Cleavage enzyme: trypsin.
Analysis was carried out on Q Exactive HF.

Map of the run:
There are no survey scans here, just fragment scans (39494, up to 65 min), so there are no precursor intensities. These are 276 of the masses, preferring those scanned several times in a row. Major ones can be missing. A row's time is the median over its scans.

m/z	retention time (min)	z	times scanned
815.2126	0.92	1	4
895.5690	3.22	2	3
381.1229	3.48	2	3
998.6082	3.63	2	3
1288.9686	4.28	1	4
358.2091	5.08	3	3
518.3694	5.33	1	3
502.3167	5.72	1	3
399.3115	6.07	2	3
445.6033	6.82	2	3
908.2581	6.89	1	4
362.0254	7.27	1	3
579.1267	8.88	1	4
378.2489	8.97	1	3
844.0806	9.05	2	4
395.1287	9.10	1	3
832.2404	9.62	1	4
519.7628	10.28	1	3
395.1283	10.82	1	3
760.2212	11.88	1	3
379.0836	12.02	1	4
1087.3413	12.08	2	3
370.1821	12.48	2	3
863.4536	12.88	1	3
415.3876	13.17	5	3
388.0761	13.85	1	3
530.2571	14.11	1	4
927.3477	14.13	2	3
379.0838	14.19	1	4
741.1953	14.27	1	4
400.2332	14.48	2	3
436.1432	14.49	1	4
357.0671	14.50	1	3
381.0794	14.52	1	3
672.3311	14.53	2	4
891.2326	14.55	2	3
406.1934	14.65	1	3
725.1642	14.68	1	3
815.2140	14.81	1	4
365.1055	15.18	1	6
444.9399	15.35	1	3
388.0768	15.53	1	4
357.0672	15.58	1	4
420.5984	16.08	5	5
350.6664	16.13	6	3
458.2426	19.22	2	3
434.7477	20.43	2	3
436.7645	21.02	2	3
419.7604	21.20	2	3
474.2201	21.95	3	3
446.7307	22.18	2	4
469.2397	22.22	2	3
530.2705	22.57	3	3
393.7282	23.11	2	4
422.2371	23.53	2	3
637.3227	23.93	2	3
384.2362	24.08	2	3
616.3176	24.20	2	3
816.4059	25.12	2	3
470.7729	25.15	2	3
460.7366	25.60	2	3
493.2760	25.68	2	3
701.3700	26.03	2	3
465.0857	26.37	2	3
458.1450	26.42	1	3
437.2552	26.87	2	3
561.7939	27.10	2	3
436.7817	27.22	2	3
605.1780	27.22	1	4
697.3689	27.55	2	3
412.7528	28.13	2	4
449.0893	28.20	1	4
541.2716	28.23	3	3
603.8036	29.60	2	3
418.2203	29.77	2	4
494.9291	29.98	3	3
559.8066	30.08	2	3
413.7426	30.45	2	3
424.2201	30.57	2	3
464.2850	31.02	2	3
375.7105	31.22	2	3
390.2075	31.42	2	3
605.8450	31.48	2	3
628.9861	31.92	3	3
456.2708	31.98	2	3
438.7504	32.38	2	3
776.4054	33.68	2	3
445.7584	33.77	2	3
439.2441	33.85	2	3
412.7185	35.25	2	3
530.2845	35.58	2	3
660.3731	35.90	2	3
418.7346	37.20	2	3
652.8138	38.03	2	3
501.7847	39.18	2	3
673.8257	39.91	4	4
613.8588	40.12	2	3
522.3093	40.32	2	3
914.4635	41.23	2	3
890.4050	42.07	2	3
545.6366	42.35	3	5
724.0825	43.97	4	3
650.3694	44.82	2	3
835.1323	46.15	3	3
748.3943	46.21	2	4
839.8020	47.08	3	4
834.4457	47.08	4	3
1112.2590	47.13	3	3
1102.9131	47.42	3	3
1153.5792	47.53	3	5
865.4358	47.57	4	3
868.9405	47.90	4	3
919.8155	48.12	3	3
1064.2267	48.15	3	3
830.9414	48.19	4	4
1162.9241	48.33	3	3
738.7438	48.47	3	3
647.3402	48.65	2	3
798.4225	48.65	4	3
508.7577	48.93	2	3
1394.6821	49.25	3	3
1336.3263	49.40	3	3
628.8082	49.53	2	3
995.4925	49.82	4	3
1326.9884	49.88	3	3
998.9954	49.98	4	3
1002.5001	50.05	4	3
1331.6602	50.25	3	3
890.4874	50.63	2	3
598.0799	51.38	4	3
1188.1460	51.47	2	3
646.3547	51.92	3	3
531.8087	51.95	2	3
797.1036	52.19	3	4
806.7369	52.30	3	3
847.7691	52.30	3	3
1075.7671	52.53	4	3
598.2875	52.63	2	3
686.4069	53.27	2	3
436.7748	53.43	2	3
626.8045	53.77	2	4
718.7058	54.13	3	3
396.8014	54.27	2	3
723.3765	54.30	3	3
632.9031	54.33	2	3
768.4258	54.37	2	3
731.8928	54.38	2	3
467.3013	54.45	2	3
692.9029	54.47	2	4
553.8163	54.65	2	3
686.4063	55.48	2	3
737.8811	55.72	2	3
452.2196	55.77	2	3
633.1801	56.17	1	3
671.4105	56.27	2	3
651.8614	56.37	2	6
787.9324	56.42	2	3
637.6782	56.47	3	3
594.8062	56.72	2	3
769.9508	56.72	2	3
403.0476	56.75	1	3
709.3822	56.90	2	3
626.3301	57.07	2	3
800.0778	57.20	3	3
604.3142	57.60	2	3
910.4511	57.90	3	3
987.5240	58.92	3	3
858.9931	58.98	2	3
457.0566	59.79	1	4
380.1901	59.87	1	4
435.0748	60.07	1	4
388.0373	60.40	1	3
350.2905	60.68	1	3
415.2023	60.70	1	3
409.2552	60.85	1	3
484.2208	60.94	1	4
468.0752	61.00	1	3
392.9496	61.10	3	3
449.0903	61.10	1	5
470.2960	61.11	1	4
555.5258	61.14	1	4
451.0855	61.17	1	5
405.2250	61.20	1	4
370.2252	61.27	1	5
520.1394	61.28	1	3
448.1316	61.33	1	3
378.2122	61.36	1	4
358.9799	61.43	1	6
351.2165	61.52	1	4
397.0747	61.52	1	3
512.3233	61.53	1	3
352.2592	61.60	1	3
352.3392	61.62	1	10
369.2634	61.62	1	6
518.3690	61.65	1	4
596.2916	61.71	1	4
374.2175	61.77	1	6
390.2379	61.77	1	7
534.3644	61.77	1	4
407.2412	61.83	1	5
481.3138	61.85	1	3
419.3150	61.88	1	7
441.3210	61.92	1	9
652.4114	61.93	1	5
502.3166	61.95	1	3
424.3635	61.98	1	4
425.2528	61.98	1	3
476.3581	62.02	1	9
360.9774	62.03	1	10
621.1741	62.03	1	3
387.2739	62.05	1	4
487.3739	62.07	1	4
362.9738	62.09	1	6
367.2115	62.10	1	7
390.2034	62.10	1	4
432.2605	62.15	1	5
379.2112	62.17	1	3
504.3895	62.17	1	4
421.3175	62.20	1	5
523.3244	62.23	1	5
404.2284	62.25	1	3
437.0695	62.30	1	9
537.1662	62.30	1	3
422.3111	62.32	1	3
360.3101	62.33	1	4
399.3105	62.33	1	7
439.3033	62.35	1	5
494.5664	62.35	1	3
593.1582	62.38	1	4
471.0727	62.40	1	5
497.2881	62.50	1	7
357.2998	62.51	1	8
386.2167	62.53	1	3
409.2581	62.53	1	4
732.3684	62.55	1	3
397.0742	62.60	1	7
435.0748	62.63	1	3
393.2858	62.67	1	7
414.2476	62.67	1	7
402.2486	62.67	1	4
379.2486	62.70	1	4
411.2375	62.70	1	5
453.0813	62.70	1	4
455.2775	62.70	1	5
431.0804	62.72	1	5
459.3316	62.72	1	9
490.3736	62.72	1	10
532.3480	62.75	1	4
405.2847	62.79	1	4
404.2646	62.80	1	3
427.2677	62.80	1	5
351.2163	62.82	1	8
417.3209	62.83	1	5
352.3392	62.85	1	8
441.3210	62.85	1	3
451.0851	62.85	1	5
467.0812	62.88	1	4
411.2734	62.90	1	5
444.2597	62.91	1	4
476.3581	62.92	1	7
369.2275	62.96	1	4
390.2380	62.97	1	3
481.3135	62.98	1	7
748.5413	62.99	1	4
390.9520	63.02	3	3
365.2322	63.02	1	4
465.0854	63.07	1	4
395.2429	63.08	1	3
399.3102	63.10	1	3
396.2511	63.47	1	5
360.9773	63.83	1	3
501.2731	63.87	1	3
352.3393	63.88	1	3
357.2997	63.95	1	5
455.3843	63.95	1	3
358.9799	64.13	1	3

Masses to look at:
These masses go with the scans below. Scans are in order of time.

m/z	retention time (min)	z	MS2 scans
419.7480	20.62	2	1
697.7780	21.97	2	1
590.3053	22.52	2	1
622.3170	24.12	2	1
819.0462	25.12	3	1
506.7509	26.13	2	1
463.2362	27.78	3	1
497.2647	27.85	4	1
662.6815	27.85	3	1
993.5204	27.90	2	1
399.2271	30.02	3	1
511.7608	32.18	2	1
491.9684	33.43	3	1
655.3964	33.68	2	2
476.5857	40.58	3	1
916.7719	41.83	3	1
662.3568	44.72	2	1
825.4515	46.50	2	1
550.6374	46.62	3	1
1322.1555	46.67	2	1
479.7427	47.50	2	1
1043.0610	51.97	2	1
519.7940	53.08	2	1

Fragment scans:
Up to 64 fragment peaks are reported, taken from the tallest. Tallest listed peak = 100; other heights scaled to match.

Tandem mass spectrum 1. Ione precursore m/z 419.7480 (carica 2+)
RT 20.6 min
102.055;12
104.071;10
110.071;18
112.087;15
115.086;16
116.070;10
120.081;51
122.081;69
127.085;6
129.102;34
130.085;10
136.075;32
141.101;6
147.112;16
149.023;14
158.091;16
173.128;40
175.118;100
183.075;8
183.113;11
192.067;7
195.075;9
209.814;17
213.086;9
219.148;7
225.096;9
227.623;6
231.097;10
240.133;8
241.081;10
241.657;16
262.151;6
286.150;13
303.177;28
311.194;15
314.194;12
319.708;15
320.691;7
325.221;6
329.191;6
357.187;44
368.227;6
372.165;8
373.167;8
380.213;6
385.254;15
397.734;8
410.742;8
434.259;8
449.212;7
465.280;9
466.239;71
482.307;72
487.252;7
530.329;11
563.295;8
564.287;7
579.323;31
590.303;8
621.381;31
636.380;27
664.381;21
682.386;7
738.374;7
Fragment annotation: 175.12 -> y1+ +R, 385.25 -> y3+ +LP, 682.39 -> y6+ +PEA, 227.62 -> b4++, 664.38 -> b6+ +LP, 158.09 -> y1-NH3+, 368.23 -> y3-NH3+, 636.38 -> a6+, 410.74 -> precursor-H2O++, 102.06 -> imm E, 112.09 -> imm R-NH3
Matches:
1. RPEALPR - 70%

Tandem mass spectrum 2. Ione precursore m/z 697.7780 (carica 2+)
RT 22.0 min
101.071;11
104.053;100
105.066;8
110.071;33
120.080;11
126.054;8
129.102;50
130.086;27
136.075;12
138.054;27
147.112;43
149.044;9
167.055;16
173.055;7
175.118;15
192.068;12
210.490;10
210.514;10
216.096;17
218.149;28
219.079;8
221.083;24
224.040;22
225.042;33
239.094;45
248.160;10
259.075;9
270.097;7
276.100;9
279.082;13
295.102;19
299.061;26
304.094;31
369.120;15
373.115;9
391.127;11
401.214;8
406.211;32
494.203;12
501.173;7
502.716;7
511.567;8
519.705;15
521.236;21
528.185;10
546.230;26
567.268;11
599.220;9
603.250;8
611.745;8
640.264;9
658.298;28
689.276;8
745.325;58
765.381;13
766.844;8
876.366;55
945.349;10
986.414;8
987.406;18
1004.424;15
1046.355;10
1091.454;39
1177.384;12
Fragment annotation: 147.11 -> y1+ +K, 218.15 -> y2+ +A, 406.21 -> y4+ +GM, 521.24 -> y5+ +D, 658.30 -> y6+ +H, 745.33 -> y7+ +S, 876.37 -> y8+ +M, 1004.42 -> y9+ +Q, 502.72 -> y9++, 1091.45 -> y10+ +S, 546.23 -> y10++, 611.75 -> y11++ +M, 640.26 -> y12++ +G, 173.06 -> b2+ +DG, 304.09 -> b3+ +M, 391.13 -> b4+ +S, 1046.36 -> b10+, 129.10 -> y1-H2O+, 130.09 -> y1-NH3+, 986.41 -> y9-H2O+, 987.41 -> y9-NH3+, 494.20 -> y9-NH3++, 373.12 -> b4-H2O+, 501.17 -> b5-H2O+, 276.10 -> a3+, 216.10 -> int. SQ, 219.08 -> int. MS, 101.07 -> imm Q, 104.05 -> imm M, 110.07 -> imm H
Matches:
1. DGMSQMSHDGMAK - 99%

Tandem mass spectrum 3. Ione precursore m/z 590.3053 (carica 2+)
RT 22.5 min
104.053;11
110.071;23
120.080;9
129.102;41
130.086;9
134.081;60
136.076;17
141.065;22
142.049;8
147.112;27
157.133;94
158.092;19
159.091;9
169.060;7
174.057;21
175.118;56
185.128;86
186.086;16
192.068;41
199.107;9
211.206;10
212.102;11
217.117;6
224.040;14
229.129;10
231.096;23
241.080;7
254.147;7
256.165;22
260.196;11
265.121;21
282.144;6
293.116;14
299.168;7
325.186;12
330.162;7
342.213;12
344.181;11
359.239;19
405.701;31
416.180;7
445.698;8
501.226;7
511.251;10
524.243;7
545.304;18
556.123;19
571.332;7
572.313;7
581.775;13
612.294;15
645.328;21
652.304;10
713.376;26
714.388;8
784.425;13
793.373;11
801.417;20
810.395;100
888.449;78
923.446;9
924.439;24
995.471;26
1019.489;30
Fragment annotation: 147.11 -> y1+ +K, 511.25 -> y4+ +NSY, 612.29 -> y5+ +T, 810.40 -> y7+ +PT, 405.70 -> y7++, 924.44 -> y8+ +N, 995.47 -> y9+ +A, 185.13 -> b2+ +AL, 256.17 -> b3+ +A, 129.10 -> y1-H2O+, 130.09 -> y1-NH3+, 793.37 -> y7-NH3+, 157.13 -> a2+, 299.17 -> int. LAN, 501.23 -> int. PTTNS, 136.08 -> imm Y
Matches:
1. ALANPTTNSYK - 99%

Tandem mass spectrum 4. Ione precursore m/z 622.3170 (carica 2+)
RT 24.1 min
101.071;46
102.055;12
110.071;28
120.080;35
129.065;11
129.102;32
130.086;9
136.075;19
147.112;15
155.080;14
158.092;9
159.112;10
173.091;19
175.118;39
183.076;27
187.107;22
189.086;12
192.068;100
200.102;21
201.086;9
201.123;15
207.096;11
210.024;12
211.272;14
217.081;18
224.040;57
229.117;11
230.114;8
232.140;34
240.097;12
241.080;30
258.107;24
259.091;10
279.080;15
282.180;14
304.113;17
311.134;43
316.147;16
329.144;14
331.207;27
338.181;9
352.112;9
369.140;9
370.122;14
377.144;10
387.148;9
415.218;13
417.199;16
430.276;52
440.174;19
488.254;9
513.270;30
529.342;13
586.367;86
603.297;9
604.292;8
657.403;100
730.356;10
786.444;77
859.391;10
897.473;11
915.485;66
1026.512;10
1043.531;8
Fragment annotation: 175.12 -> y1+ +R, 232.14 -> y2+ +G, 331.21 -> y3+ +V, 430.28 -> y4+ +V, 529.34 -> y5+ +V, 586.37 -> y6+ +G, 657.40 -> y7+ +A, 786.44 -> y8+ +E, 915.49 -> y9+ +E, 201.09 -> b2+ +EA, 329.14 -> b3+ +Q, 158.09 -> y1-NH3+, 897.47 -> y9-H2O+, 1026.51 -> y10-NH3+, 513.27 -> y10-H2O++, 183.08 -> b2-H2O+, 311.13 -> b3-H2O+, 440.17 -> b4-H2O+, 102.06 -> a1+, 173.09 -> a2+, 129.07 -> int. AG, 200.10 -> int. AQ, 230.11 -> int. QE-CO, 240.10 -> int. QE-H2O, 241.08 -> int. EE-H2O, 258.11 -> int. QE, 259.09 -> int. EE, 369.14 -> int. QEE-H2O, 387.15 -> int. QEE, 101.07 -> imm Q
Matches:
1. EAQEEAGVVVGR - 99%

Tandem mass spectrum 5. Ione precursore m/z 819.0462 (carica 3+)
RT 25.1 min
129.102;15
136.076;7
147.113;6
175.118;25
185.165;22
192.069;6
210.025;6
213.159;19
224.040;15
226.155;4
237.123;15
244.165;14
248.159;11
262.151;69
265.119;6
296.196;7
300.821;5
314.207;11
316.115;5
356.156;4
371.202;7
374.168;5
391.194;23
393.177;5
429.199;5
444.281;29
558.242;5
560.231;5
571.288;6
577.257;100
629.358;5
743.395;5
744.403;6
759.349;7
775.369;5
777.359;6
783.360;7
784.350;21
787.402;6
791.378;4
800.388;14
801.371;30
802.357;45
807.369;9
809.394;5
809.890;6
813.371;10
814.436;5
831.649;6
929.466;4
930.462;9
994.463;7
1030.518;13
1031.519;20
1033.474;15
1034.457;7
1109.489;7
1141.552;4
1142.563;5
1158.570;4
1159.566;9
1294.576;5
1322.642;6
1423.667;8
Fragment annotation: 147.11 -> y1+ +K, 244.17 -> y2+ +P, 775.37 -> y8+, 1033.47 -> y11+ +GNS, 371.20 -> b3+ +DVR, 994.46 -> b9+, 1109.49 -> b10+ +D, 1294.58 -> b12+ +AN, 129.10 -> y1-H2O+, 226.16 -> y2-H2O+, 1034.46 -> y21-NH3++, 813.37 -> precursor-NH3+++
Matches:
1. DVRPPAGWDDANKGNSSDNGGTPK - 90%

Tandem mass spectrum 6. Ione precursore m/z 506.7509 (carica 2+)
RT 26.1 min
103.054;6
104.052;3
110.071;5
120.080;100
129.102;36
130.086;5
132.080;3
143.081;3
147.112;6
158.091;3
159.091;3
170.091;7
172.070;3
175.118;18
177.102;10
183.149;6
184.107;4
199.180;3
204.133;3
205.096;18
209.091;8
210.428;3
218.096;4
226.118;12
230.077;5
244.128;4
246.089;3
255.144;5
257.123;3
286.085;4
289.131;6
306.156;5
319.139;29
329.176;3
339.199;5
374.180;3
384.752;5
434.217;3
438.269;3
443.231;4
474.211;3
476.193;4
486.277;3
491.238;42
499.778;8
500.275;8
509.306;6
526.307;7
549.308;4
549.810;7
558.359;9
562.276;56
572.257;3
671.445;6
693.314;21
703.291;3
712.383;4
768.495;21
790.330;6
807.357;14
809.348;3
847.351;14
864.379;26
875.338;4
Fragment annotation: 175.12 -> y1+ +R, 526.31 -> y4+ +HTL, 712.38 -> y5+ +W, 230.08 -> b2+ +DN, 158.09 -> y1-NH3+, 255.14 -> y4-NH3++, 110.07 -> imm H, 159.09 -> imm W
Matches:
1. DNAWHTLR - 90%
Looks chimeric with: FGNMAGQMR (2+), giving 205.10 -> b2+, 319.14 -> b3+, 434.22 -> y3+, 491.24 -> y4+, 562.28 -> y5+, 693.31 -> y6+, 807.36 -> y7+, 864.38 -> y8+

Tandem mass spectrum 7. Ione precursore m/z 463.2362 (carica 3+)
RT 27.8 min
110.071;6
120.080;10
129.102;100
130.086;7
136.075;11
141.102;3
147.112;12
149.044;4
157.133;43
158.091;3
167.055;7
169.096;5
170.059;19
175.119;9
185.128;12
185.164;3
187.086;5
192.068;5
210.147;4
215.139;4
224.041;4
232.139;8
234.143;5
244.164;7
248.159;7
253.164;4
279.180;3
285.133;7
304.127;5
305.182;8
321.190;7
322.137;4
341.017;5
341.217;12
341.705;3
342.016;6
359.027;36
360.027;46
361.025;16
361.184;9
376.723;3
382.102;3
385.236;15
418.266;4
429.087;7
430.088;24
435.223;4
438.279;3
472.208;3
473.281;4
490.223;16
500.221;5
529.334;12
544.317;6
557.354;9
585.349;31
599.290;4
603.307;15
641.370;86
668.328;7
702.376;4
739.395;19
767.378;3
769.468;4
Fragment annotation: 175.12 -> y1+ +R, 232.14 -> y2+ +G, 361.18 -> y3+ +E, 490.22 -> y4+ +E, 603.31 -> y5+ +L, 702.38 -> y6+ +V, 285.13 -> b2+ +FH, 500.22 -> b4+ +SQ, 599.29 -> b5+ +V, 158.09 -> y1-NH3+, 472.21 -> y4-H2O+, 767.38 -> b7-H2O+, 110.07 -> imm H, 120.08 -> imm F
Matches:
1. FHSQVSVLEEGR - 90%

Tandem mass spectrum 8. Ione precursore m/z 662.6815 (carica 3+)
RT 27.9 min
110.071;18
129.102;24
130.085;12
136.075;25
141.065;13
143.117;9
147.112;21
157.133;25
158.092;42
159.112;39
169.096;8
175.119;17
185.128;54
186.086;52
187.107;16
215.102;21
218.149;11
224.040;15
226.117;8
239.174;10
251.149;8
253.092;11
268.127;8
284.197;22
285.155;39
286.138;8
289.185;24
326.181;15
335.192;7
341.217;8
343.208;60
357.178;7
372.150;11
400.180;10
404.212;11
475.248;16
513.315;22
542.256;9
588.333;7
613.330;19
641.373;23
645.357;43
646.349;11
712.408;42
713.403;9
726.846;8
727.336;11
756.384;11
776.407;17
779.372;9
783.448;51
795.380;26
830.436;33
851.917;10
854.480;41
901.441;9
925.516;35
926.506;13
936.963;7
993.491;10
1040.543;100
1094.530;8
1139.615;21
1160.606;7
Fragment annotation: 147.11 -> y1+ +K, 218.15 -> y2+ +A, 289.19 -> y3+ +A, 404.21 -> y4+ +D, 475.25 -> y5+ +A, 588.33 -> y6+ +L, 645.36 -> y7+ +G, 830.44 -> y9+ +GQ, 993.49 -> y10+ +Y, 1094.53 -> y11+ +T, 726.85 -> y14++ +DKD, 795.38 -> y15++ +H, 851.92 -> y16++ +I, 901.44 -> y17++ +V, 936.96 -> y18++ +A, 185.13 -> b2+ +IA, 284.20 -> b3+ +V, 756.38 -> b14++, 129.10 -> y1-H2O+, 130.09 -> y1-NH3+, 157.13 -> a2+, 110.07 -> imm H, 136.08 -> imm Y
Matches:
1. IAVIHDKDTYGQGLADAAK - 99%
Looks chimeric with: NAVDAAAAQGIPAR (2+), giving 175.12 -> y1+, 186.09 -> b2+, 285.16 -> b3+, 343.21 -> y3+, 400.18 -> b4+, 513.32 -> y5+, 542.26 -> b6+, 641.37 -> y6+, 712.41 -> y7+, 783.45 -> y8+, 854.48 -> y9+, 925.52 -> y10+, 1040.54 -> y11+, 1139.62 -> y12+

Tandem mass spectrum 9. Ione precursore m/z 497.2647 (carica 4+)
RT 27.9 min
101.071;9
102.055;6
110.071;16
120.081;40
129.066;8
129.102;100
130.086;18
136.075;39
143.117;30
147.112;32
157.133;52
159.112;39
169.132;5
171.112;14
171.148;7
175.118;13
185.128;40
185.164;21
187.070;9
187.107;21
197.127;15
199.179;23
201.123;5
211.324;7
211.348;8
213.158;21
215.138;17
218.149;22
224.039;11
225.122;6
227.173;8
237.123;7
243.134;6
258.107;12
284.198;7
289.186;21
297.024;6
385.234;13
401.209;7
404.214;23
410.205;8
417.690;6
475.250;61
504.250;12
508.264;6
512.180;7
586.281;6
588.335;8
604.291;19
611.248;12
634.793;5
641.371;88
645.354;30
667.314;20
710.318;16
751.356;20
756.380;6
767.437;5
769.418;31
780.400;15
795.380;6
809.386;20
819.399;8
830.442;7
Same neutral mass as scan 8, at another charge and at about the same time. Shared peaks include that scan's y2+, y3+, y4+, y5+, y6+, y7+, y9+ and y15++.
Fragment annotation: 147.11 -> y1+ +K, 218.15 -> y2+ +A, 289.19 -> y3+ +A, 404.21 -> y4+ +D, 475.25 -> y5+ +A, 588.34 -> y6+ +L, 645.35 -> y7+ +G, 830.44 -> y9+ +GQ, 795.38 -> y15++, 185.13 -> b2+ +IA, 284.20 -> b3+ +V, 129.10 -> y1-H2O+, 130.09 -> y1-NH3+, 201.12 -> y2-NH3+, 756.38 -> y8-NH3+, 157.13 -> a2+, 258.11 -> int. ADA, 101.07 -> imm Q, 110.07 -> imm H, 136.08 -> imm Y
Matches:
1. IAVIHDKDTYGQGLADAAK - 99%

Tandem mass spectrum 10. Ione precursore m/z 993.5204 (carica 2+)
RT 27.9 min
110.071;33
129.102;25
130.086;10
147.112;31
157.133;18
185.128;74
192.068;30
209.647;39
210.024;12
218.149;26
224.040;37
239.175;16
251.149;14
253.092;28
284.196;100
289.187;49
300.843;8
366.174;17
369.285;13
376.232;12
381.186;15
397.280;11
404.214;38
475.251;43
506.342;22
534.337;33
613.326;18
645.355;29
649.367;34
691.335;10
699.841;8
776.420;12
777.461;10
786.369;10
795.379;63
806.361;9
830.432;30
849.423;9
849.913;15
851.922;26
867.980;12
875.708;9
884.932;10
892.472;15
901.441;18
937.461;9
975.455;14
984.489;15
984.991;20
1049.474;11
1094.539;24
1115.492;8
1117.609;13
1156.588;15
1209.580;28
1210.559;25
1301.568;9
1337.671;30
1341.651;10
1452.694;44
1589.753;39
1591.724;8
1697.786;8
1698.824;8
Same neutral mass as scan 9, at another charge and at about the same time. Shared peaks include scan 9's y1+, y2+, y3+, y4+, y5+, y7+, y9+ and y15++.
Fragment annotation: 147.11 -> y1+ +K, 218.15 -> y2+ +A, 289.19 -> y3+ +A, 404.21 -> y4+ +D, 475.25 -> y5+ +A, 645.36 -> y7+ +GL, 830.43 -> y9+ +GQ, 1094.54 -> y11+ +TY, 1209.58 -> y12+ +D, 1337.67 -> y13+ +K, 1452.69 -> y14+ +D, 1589.75 -> y15+ +H, 795.38 -> y15++, 851.92 -> y16++ +I, 901.44 -> y17++ +V, 185.13 -> b2+ +IA, 284.20 -> b3+ +V, 397.28 -> b4+ +I, 534.34 -> b5+ +H, 649.37 -> b6+ +D, 777.46 -> b7+ +K, 892.47 -> b8+ +D, 1156.59 -> b10+ +TY, 699.84 -> b13++ +GQG, 849.42 -> b16++ +LAD, 884.93 -> b17++ +A, 129.10 -> y1-H2O+, 130.09 -> y1-NH3+, 786.37 -> y15-H2O++, 691.34 -> b13-NH3++, 157.13 -> a2+, 369.29 -> a4+, 506.34 -> a5+, 984.99 -> precursor-NH3++, 251.15 -> int. IH, 253.09 -> int. HD, 366.17 -> int. IHD, 381.19 -> int. HDK, 110.07 -> imm H
Matches:
1. IAVIHDKDTYGQGLADAAK - 99%

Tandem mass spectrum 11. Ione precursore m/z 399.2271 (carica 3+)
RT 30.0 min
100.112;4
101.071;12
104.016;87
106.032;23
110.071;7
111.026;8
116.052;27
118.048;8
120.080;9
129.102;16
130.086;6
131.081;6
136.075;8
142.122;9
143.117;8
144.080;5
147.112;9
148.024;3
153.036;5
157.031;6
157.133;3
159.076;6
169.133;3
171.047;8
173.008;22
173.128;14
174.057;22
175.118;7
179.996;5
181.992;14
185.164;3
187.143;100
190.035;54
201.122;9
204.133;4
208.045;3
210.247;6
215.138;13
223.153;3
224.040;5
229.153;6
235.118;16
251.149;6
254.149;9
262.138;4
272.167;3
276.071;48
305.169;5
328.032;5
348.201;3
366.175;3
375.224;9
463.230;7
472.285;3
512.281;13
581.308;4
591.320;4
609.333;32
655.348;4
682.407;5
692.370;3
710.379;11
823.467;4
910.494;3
Fragment annotation: 147.11 -> y1+ +K, 262.14 -> y2+ +D, 375.22 -> y3+ +L, 512.28 -> y4+ +H, 609.33 -> y5+ +P, 305.17 -> y5++, 710.38 -> y6+ +T, 823.47 -> y7+ +L, 910.49 -> y8+ +S, 215.14 -> b2+ +TI, 129.10 -> y1-H2O+, 130.09 -> y1-NH3+, 591.32 -> y5-H2O+, 692.37 -> y6-H2O+, 187.14 -> a2+, 348.20 -> int. PHL, 366.18 -> int. HLD, 463.23 -> int. PHLD, 110.07 -> imm H
Matches:
1. TIASLTPHLDK - 99%

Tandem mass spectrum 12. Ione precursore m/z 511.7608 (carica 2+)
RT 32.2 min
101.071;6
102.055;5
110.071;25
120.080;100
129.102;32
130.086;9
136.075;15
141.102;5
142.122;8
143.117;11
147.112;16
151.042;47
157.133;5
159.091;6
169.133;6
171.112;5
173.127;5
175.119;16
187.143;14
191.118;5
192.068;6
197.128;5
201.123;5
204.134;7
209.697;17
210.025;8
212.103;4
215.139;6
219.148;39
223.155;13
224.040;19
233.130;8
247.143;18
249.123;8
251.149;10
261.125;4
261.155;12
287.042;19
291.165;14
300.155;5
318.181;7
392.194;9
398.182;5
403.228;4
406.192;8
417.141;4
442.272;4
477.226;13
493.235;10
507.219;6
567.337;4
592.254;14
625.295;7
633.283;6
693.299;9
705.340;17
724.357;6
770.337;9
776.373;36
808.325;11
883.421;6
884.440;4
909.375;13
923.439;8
Fragment annotation: 147.11 -> y1+ +K, 204.13 -> y2+ +G, 291.17 -> y3+ +S, 406.19 -> y4+ +D, 477.23 -> y5+ +A, 592.25 -> y6+ +D, 705.34 -> y7+ +L, 776.37 -> y8+ +A, 923.44 -> y9+ +F, 247.14 -> b2+ +VF, 318.18 -> b3+ +A, 129.10 -> y1-H2O+, 130.09 -> y1-NH3+, 219.15 -> a2+, 300.16 -> int. ALD, 120.08 -> imm F
Matches:
1. VFALDADSGK - 99%

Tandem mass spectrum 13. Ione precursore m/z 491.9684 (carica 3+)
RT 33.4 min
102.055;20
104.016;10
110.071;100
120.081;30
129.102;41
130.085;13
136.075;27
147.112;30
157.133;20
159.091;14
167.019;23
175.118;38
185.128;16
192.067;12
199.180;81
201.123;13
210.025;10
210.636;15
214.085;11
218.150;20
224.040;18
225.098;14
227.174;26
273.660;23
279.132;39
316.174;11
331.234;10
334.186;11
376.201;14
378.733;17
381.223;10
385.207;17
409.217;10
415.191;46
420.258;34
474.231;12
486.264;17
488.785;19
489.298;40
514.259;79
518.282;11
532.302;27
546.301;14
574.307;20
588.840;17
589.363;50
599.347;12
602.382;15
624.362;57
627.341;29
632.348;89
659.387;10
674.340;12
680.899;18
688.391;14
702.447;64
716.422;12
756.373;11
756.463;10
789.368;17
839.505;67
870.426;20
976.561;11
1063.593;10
Fragment annotation: 175.12 -> y1+ +R, 589.36 -> y5+, 702.45 -> y6+ +I, 839.51 -> y7+ +H, 420.26 -> y7++, 976.56 -> y8+ +H, 488.79 -> y8++, 1063.59 -> y9+ +S, 532.30 -> y9++, 588.84 -> y10++ +L, 624.36 -> y11++ +A, 680.90 -> y12++ +L, 227.17 -> b2+ +LL, 199.18 -> a2+, 409.22 -> int. ALSH, 110.07 -> imm H
Matches:
1. LLALSHHITVLTR - 50%
2. LLALSHHLTVLTR - 50%

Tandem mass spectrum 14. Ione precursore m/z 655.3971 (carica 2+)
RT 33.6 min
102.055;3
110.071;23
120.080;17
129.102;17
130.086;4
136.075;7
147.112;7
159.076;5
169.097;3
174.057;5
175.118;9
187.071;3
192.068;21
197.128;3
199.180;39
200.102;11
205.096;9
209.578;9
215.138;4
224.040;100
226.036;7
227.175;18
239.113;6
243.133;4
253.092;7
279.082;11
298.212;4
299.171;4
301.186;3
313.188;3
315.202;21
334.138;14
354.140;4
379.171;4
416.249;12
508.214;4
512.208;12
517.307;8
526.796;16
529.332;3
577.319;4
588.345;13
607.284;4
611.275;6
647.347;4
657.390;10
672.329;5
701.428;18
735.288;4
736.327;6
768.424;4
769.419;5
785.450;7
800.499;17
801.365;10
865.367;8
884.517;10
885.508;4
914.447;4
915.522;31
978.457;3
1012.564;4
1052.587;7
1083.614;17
Fragment annotation: 147.11 -> y1+ +K, 315.20 -> y3+ +PA, 416.25 -> y4+ +T, 529.33 -> y5+ +L, 657.39 -> y6+ +Q, 785.45 -> y7+ +Q, 884.52 -> y8+ +V, 1012.56 -> y9+ +Q, 1083.61 -> y10+ +A, 227.18 -> b2+ +LI, 298.21 -> b3+ +A, 129.10 -> y1-H2O+, 130.09 -> y1-NH3+, 768.42 -> y7-NH3+, 199.18 -> a2+, 299.17 -> int. AQV, 313.19 -> int. IAQ
Matches:
1. LIAQVQQLTPAK - 99%
Looks chimeric with: SATHDVLAGLTAR (2+), giving 159.08 -> b2+, 175.12 -> y1+, 512.21 -> b5+, 517.31 -> y5+, 588.35 -> y6+, 611.28 -> b6+, 701.43 -> y7+, 800.50 -> y8+, 915.52 -> y9+, 1052.59 -> y10+

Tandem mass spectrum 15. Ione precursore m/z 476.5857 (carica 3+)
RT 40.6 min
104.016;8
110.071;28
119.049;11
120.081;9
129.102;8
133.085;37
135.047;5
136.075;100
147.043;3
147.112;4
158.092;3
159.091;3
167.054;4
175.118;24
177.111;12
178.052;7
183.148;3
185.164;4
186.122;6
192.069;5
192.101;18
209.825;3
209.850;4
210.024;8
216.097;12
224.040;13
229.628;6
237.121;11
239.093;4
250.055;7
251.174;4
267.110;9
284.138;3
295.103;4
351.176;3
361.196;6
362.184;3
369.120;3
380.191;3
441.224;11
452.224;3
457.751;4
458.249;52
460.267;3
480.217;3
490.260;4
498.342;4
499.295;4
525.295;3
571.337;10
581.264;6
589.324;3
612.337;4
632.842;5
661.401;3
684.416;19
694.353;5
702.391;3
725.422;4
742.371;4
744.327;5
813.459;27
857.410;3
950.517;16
Fragment annotation: 175.12 -> y1+ +R, 361.20 -> y2+ +W, 458.25 -> y3+ +P, 229.63 -> y3++, 571.34 -> y4+ +I, 684.42 -> y5+ +L, 813.46 -> y6+ +E, 950.52 -> y7+ +H, 525.30 -> y8++ +V, 632.84 -> y10++ +TN, 744.33 -> b6+, 857.41 -> b7+ +L, 158.09 -> y1-NH3+, 441.22 -> y3-NH3+, 237.12 -> a2+, 216.10 -> int. TN, 267.11 -> int. HE, 284.14 -> int. PW, 351.18 -> int. NVH, 380.19 -> int. HEL, 452.22 -> int. TNVH, 480.22 -> int. NVHE, 110.07 -> imm H, 136.08 -> imm Y, 159.09 -> imm W
Matches:
1. YTNVHELIPWR - 99%

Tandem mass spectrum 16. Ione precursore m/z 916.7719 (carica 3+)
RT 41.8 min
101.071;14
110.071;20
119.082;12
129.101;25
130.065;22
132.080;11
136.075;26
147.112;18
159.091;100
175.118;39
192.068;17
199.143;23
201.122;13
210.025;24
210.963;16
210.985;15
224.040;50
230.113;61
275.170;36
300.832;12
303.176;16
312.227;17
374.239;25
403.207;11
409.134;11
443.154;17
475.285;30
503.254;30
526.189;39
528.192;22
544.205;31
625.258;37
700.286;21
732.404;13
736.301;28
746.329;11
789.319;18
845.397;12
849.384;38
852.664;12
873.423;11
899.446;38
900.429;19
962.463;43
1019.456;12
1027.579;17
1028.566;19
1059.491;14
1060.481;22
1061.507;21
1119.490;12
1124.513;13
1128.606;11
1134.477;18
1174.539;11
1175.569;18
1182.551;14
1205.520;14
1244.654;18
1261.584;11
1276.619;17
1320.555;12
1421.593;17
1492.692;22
Fragment annotation: -
Matches: unidentified

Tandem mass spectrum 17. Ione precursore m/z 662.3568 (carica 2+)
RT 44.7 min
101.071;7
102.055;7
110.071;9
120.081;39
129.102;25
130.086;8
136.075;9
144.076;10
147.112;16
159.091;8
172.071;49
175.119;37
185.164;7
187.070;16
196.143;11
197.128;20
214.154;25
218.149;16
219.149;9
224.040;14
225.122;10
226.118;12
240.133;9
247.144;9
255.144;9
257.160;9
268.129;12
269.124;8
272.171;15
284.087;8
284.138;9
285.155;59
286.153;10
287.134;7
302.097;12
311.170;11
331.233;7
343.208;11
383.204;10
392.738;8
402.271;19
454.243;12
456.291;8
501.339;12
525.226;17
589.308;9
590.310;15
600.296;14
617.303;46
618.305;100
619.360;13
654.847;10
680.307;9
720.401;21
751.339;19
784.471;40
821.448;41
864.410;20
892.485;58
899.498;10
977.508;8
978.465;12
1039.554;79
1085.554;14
Fragment annotation: 175.12 -> y1+ +R, 272.17 -> y2+ +P, 343.21 -> y3+ +A, 456.29 -> y4+ +L, 619.36 -> y5+ +Y, 720.40 -> y6+ +T, 821.45 -> y7+ +T, 892.49 -> y8+ +A, 1039.55 -> y9+ +F, 172.07 -> b2+ +NG, 285.16 -> b3+ +L, 255.14 -> y2-NH3+, 268.13 -> b3-NH3+, 144.08 -> a2+, 257.16 -> a3+, 120.08 -> imm F, 136.08 -> imm Y
Matches:
1. NGLFATTYLAPR - 99%

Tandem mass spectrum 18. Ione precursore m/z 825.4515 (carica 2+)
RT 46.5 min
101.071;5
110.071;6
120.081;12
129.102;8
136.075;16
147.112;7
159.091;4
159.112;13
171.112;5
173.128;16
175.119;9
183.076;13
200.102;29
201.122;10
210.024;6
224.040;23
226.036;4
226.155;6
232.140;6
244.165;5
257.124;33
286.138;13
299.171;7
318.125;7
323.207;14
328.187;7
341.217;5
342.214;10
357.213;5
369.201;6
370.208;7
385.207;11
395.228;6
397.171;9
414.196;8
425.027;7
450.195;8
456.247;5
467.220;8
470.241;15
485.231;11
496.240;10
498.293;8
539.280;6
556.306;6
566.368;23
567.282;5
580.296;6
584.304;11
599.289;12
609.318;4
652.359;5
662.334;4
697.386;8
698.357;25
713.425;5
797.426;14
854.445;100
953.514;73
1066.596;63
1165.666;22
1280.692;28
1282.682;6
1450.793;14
Fragment annotation: 175.12 -> y1+ +R, 232.14 -> y2+ +G, 369.20 -> y3+ +H, 470.24 -> y4+ +T, 599.29 -> y5+ +E, 698.36 -> y6+ +V, 797.43 -> y7+ +V, 854.45 -> y8+ +G, 953.51 -> y9+ +V, 1066.60 -> y10+ +L, 1165.67 -> y11+ +V, 1280.69 -> y12+ +D, 1450.79 -> y14+ +GL, 200.10 -> b2+ +AQ, 257.12 -> b3+ +G, 370.21 -> b4+ +L, 485.23 -> b5+ +D, 584.30 -> b6+ +V, 697.39 -> b7+ +L, 183.08 -> b2-NH3+, 467.22 -> b5-H2O+, 342.21 -> a4+, 556.31 -> a6+, 171.11 -> int. GL, 286.14 -> int. GLD, 299.17 -> int. QGL, 328.19 -> int. LDV, 385.21 -> int. GLDV, 414.20 -> int. QGLD, 101.07 -> imm Q, 110.07 -> imm H
Matches:
1. AQGLDVLVGVVETHGR - 99%

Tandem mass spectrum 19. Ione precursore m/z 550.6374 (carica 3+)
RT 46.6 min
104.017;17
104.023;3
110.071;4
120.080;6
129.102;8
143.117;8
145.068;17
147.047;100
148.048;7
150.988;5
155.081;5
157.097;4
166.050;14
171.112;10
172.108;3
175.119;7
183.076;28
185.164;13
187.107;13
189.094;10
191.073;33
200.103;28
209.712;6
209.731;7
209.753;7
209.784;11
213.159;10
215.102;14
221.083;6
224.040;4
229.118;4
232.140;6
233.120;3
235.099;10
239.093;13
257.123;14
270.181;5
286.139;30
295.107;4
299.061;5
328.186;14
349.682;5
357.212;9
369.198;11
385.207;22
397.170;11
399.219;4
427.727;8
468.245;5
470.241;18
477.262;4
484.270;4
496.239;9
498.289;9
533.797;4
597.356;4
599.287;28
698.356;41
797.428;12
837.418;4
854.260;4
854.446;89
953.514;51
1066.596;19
The same neutral mass as scan 18, at another charge and at about the same time. Shared peaks include scan 18's y3+, y4+, y5+, y6+, y7+, y8+, y9+ and y10+.
Fragment annotation: 175.12 -> y1+ +R, 232.14 -> y2+ +G, 369.20 -> y3+ +H, 470.24 -> y4+ +T, 599.29 -> y5+ +E, 698.36 -> y6+ +V, 349.68 -> y6++, 797.43 -> y7+ +V, 399.22 -> y7++, 854.45 -> y8+ +G, 427.73 -> y8++, 953.51 -> y9+ +V, 477.26 -> y9++, 1066.60 -> y10+ +L, 533.80 -> y10++, 484.27 -> y14+++, 200.10 -> b2+ +AQ, 257.12 -> b3+ +G, 837.42 -> y8-NH3+, 183.08 -> b2-NH3+, 172.11 -> a2+, 129.10 -> int. VG-CO, 143.12 -> int. GL-CO, 157.10 -> int. VG, 171.11 -> int. GL, 185.16 -> int. VL-CO, 187.11 -> int. DV-CO, 213.16 -> int. VL, 215.10 -> int. DV, 229.12 -> int. LD, 270.18 -> int. LVG, 286.14 -> int. GLD, 328.19 -> int. LDV, 385.21 -> int. GLDV, 110.07 -> imm H
Matches:
1. AQGLDVLVGVVETHGR - 99%

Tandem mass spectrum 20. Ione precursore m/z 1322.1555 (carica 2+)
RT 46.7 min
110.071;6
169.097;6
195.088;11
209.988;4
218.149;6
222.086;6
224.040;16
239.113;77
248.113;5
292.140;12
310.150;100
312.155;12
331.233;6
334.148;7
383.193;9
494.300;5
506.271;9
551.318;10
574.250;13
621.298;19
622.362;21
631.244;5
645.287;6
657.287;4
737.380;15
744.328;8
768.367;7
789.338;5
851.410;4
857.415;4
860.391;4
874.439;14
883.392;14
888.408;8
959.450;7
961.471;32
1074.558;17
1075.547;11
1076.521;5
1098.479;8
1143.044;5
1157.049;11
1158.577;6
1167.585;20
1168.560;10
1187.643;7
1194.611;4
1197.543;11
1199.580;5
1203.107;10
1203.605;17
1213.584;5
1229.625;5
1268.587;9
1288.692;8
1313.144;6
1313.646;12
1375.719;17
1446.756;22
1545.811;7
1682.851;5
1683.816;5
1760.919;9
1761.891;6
Fragment annotation: 218.15 -> y2+ +AK, 331.23 -> y3+ +I, 494.30 -> y4+ +Y, 551.32 -> y5+ +G, 622.36 -> y6+ +A, 737.38 -> y7+ +D, 874.44 -> y8+ +H, 961.47 -> y9+ +S, 1074.56 -> y10+ +I, 1187.64 -> y11+ +I, 1288.69 -> y12+ +T, 1375.72 -> y13+ +S, 1446.76 -> y14+ +A, 1545.81 -> y15+ +V, 1760.92 -> y17+ +TN, 1167.59 -> y22++, 1203.11 -> y23++ +A, 239.11 -> b2+ +TH, 310.15 -> b3+ +A, 506.27 -> b5+ +PV, 621.30 -> b6+ +D, 768.37 -> b7+ +F, 883.39 -> b8+ +D, 1098.48 -> b10+ +TN, 1197.54 -> b11+ +V, 1268.59 -> b12+ +A, 1682.85 -> b16+, 1157.05 -> b22++, 1213.58 -> b23++ +I, 857.42 -> y8-NH3+, 1158.58 -> y22-H2O++, 292.14 -> b3-H2O+, 1313.14 -> precursor-H2O++, 1313.65 -> precursor-NH3++, 169.10 -> int. AP, 312.16 -> int. PVD, 383.19 -> int. APVD, 574.25 -> int. PVDFD, 110.07 -> imm H, 1203.61 -> y23++ M+1
Matches:
1. THAPVDFDTNVASTIISHDAGYIAK - 99%

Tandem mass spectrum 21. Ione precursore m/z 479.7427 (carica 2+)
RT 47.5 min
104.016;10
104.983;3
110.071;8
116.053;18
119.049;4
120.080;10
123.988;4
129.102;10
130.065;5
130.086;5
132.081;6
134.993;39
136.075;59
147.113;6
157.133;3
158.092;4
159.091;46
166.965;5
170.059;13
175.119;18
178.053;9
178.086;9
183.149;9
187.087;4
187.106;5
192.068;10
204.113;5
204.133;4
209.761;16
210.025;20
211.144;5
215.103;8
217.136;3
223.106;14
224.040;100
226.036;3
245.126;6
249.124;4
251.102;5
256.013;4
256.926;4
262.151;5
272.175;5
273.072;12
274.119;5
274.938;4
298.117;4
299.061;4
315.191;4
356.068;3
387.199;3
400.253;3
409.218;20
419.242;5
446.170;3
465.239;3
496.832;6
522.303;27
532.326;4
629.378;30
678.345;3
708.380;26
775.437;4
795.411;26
Fragment annotation: 175.12 -> y1+ +R, 262.15 -> y2+ +S, 409.22 -> y3+ +F, 522.30 -> y4+ +L, 708.38 -> y5+ +W, 795.41 -> y6+ +S, 251.10 -> b2+ +YS, 158.09 -> y1-NH3+, 245.13 -> y2-NH3+, 223.11 -> a2+, 387.20 -> int. SWL, 120.08 -> imm F, 136.08 -> imm Y, 159.09 -> imm W
Matches:
1. YSWLFSR - 99%

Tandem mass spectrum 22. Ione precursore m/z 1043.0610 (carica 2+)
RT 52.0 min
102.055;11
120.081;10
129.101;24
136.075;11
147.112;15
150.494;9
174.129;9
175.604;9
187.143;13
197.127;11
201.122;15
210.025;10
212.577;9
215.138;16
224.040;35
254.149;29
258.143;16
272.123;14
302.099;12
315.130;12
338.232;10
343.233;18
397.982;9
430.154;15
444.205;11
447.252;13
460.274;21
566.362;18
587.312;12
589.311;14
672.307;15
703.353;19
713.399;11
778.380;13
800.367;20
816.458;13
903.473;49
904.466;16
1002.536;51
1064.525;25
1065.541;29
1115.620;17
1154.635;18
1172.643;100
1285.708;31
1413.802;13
Fragment annotation: 147.11 -> y1+ +K, 460.27 -> y4+ +ALE, 589.31 -> y5+ +E, 703.35 -> y6+ +N, 816.46 -> y7+ +L, 903.47 -> y8+ +S, 1002.54 -> y9+ +V, 1115.62 -> y10+ +I, 1172.64 -> y11+ +G, 1285.71 -> y12+ +I, 1413.80 -> y13+ +Q, 215.14 -> b2+ +LT, 672.31 -> b7+, 800.37 -> b8+ +Q, 129.10 -> y1-H2O+, 258.14 -> y2-H2O+, 1154.64 -> y11-H2O+, 197.13 -> b2-H2O+, 254.15 -> b3-H2O+, 1065.54 -> b11-H2O+, 187.14 -> a2+, 201.12 -> int. SL, 272.12 -> int. GVD, 315.13 -> int. GEQ, 430.15 -> int. DGEQ, 444.21 -> int. SLNE, 102.06 -> imm E
Matches:
1. LTGVDGEQIGIVSLNEALEK - 99%

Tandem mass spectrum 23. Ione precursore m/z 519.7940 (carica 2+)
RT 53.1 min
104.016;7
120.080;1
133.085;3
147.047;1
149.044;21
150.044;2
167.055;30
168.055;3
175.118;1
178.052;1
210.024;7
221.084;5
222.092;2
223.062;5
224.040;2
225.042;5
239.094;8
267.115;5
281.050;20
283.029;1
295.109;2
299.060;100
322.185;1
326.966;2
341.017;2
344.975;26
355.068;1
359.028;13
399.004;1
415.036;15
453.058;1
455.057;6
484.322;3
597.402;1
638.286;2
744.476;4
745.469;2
Fragment annotation: 175.12 -> y1+ +R, 484.32 -> y4+ +PVL, 597.40 -> y5+ +L, 744.48 -> y6+ +F, 295.11 -> b2+ +MY, 267.12 -> a2+, 120.08 -> imm F
Matches:
1. MYFLPVLR - 90%

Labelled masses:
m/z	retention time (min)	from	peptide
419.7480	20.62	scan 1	RPEALPR (uncertain)
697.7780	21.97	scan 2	DGMSQMSHDGMAK
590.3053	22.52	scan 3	ALANPTTNSYK
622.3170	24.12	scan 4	EAQEEAGVVVGR
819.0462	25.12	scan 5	DVRPPAGWDDANKGNSSDNGGTPK
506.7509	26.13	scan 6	DNAWHTLR
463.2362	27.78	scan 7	FHSQVSVLEEGR
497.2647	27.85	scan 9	IAVIHDKDTYGQGLADAAK
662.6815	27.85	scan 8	IAVIHDKDTYGQGLADAAK
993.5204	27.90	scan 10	IAVIHDKDTYGQGLADAAK
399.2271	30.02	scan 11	TIASLTPHLDK
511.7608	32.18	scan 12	VFALDADSGK
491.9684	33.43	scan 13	LLALSHHITVLTR (I or L uncertain)
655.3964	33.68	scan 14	LIAQVQQLTPAK
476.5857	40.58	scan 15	YTNVHELIPWR
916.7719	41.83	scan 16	no label
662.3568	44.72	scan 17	NGLFATTYLAPR
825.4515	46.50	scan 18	AQGLDVLVGVVETHGR
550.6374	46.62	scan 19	AQGLDVLVGVVETHGR
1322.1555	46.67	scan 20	THAPVDFDTNVASTIISHDAGYIAK
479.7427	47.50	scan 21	YSWLFSR
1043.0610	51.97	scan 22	LTGVDGEQIGIVSLNEALEK
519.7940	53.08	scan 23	MYFLPVLR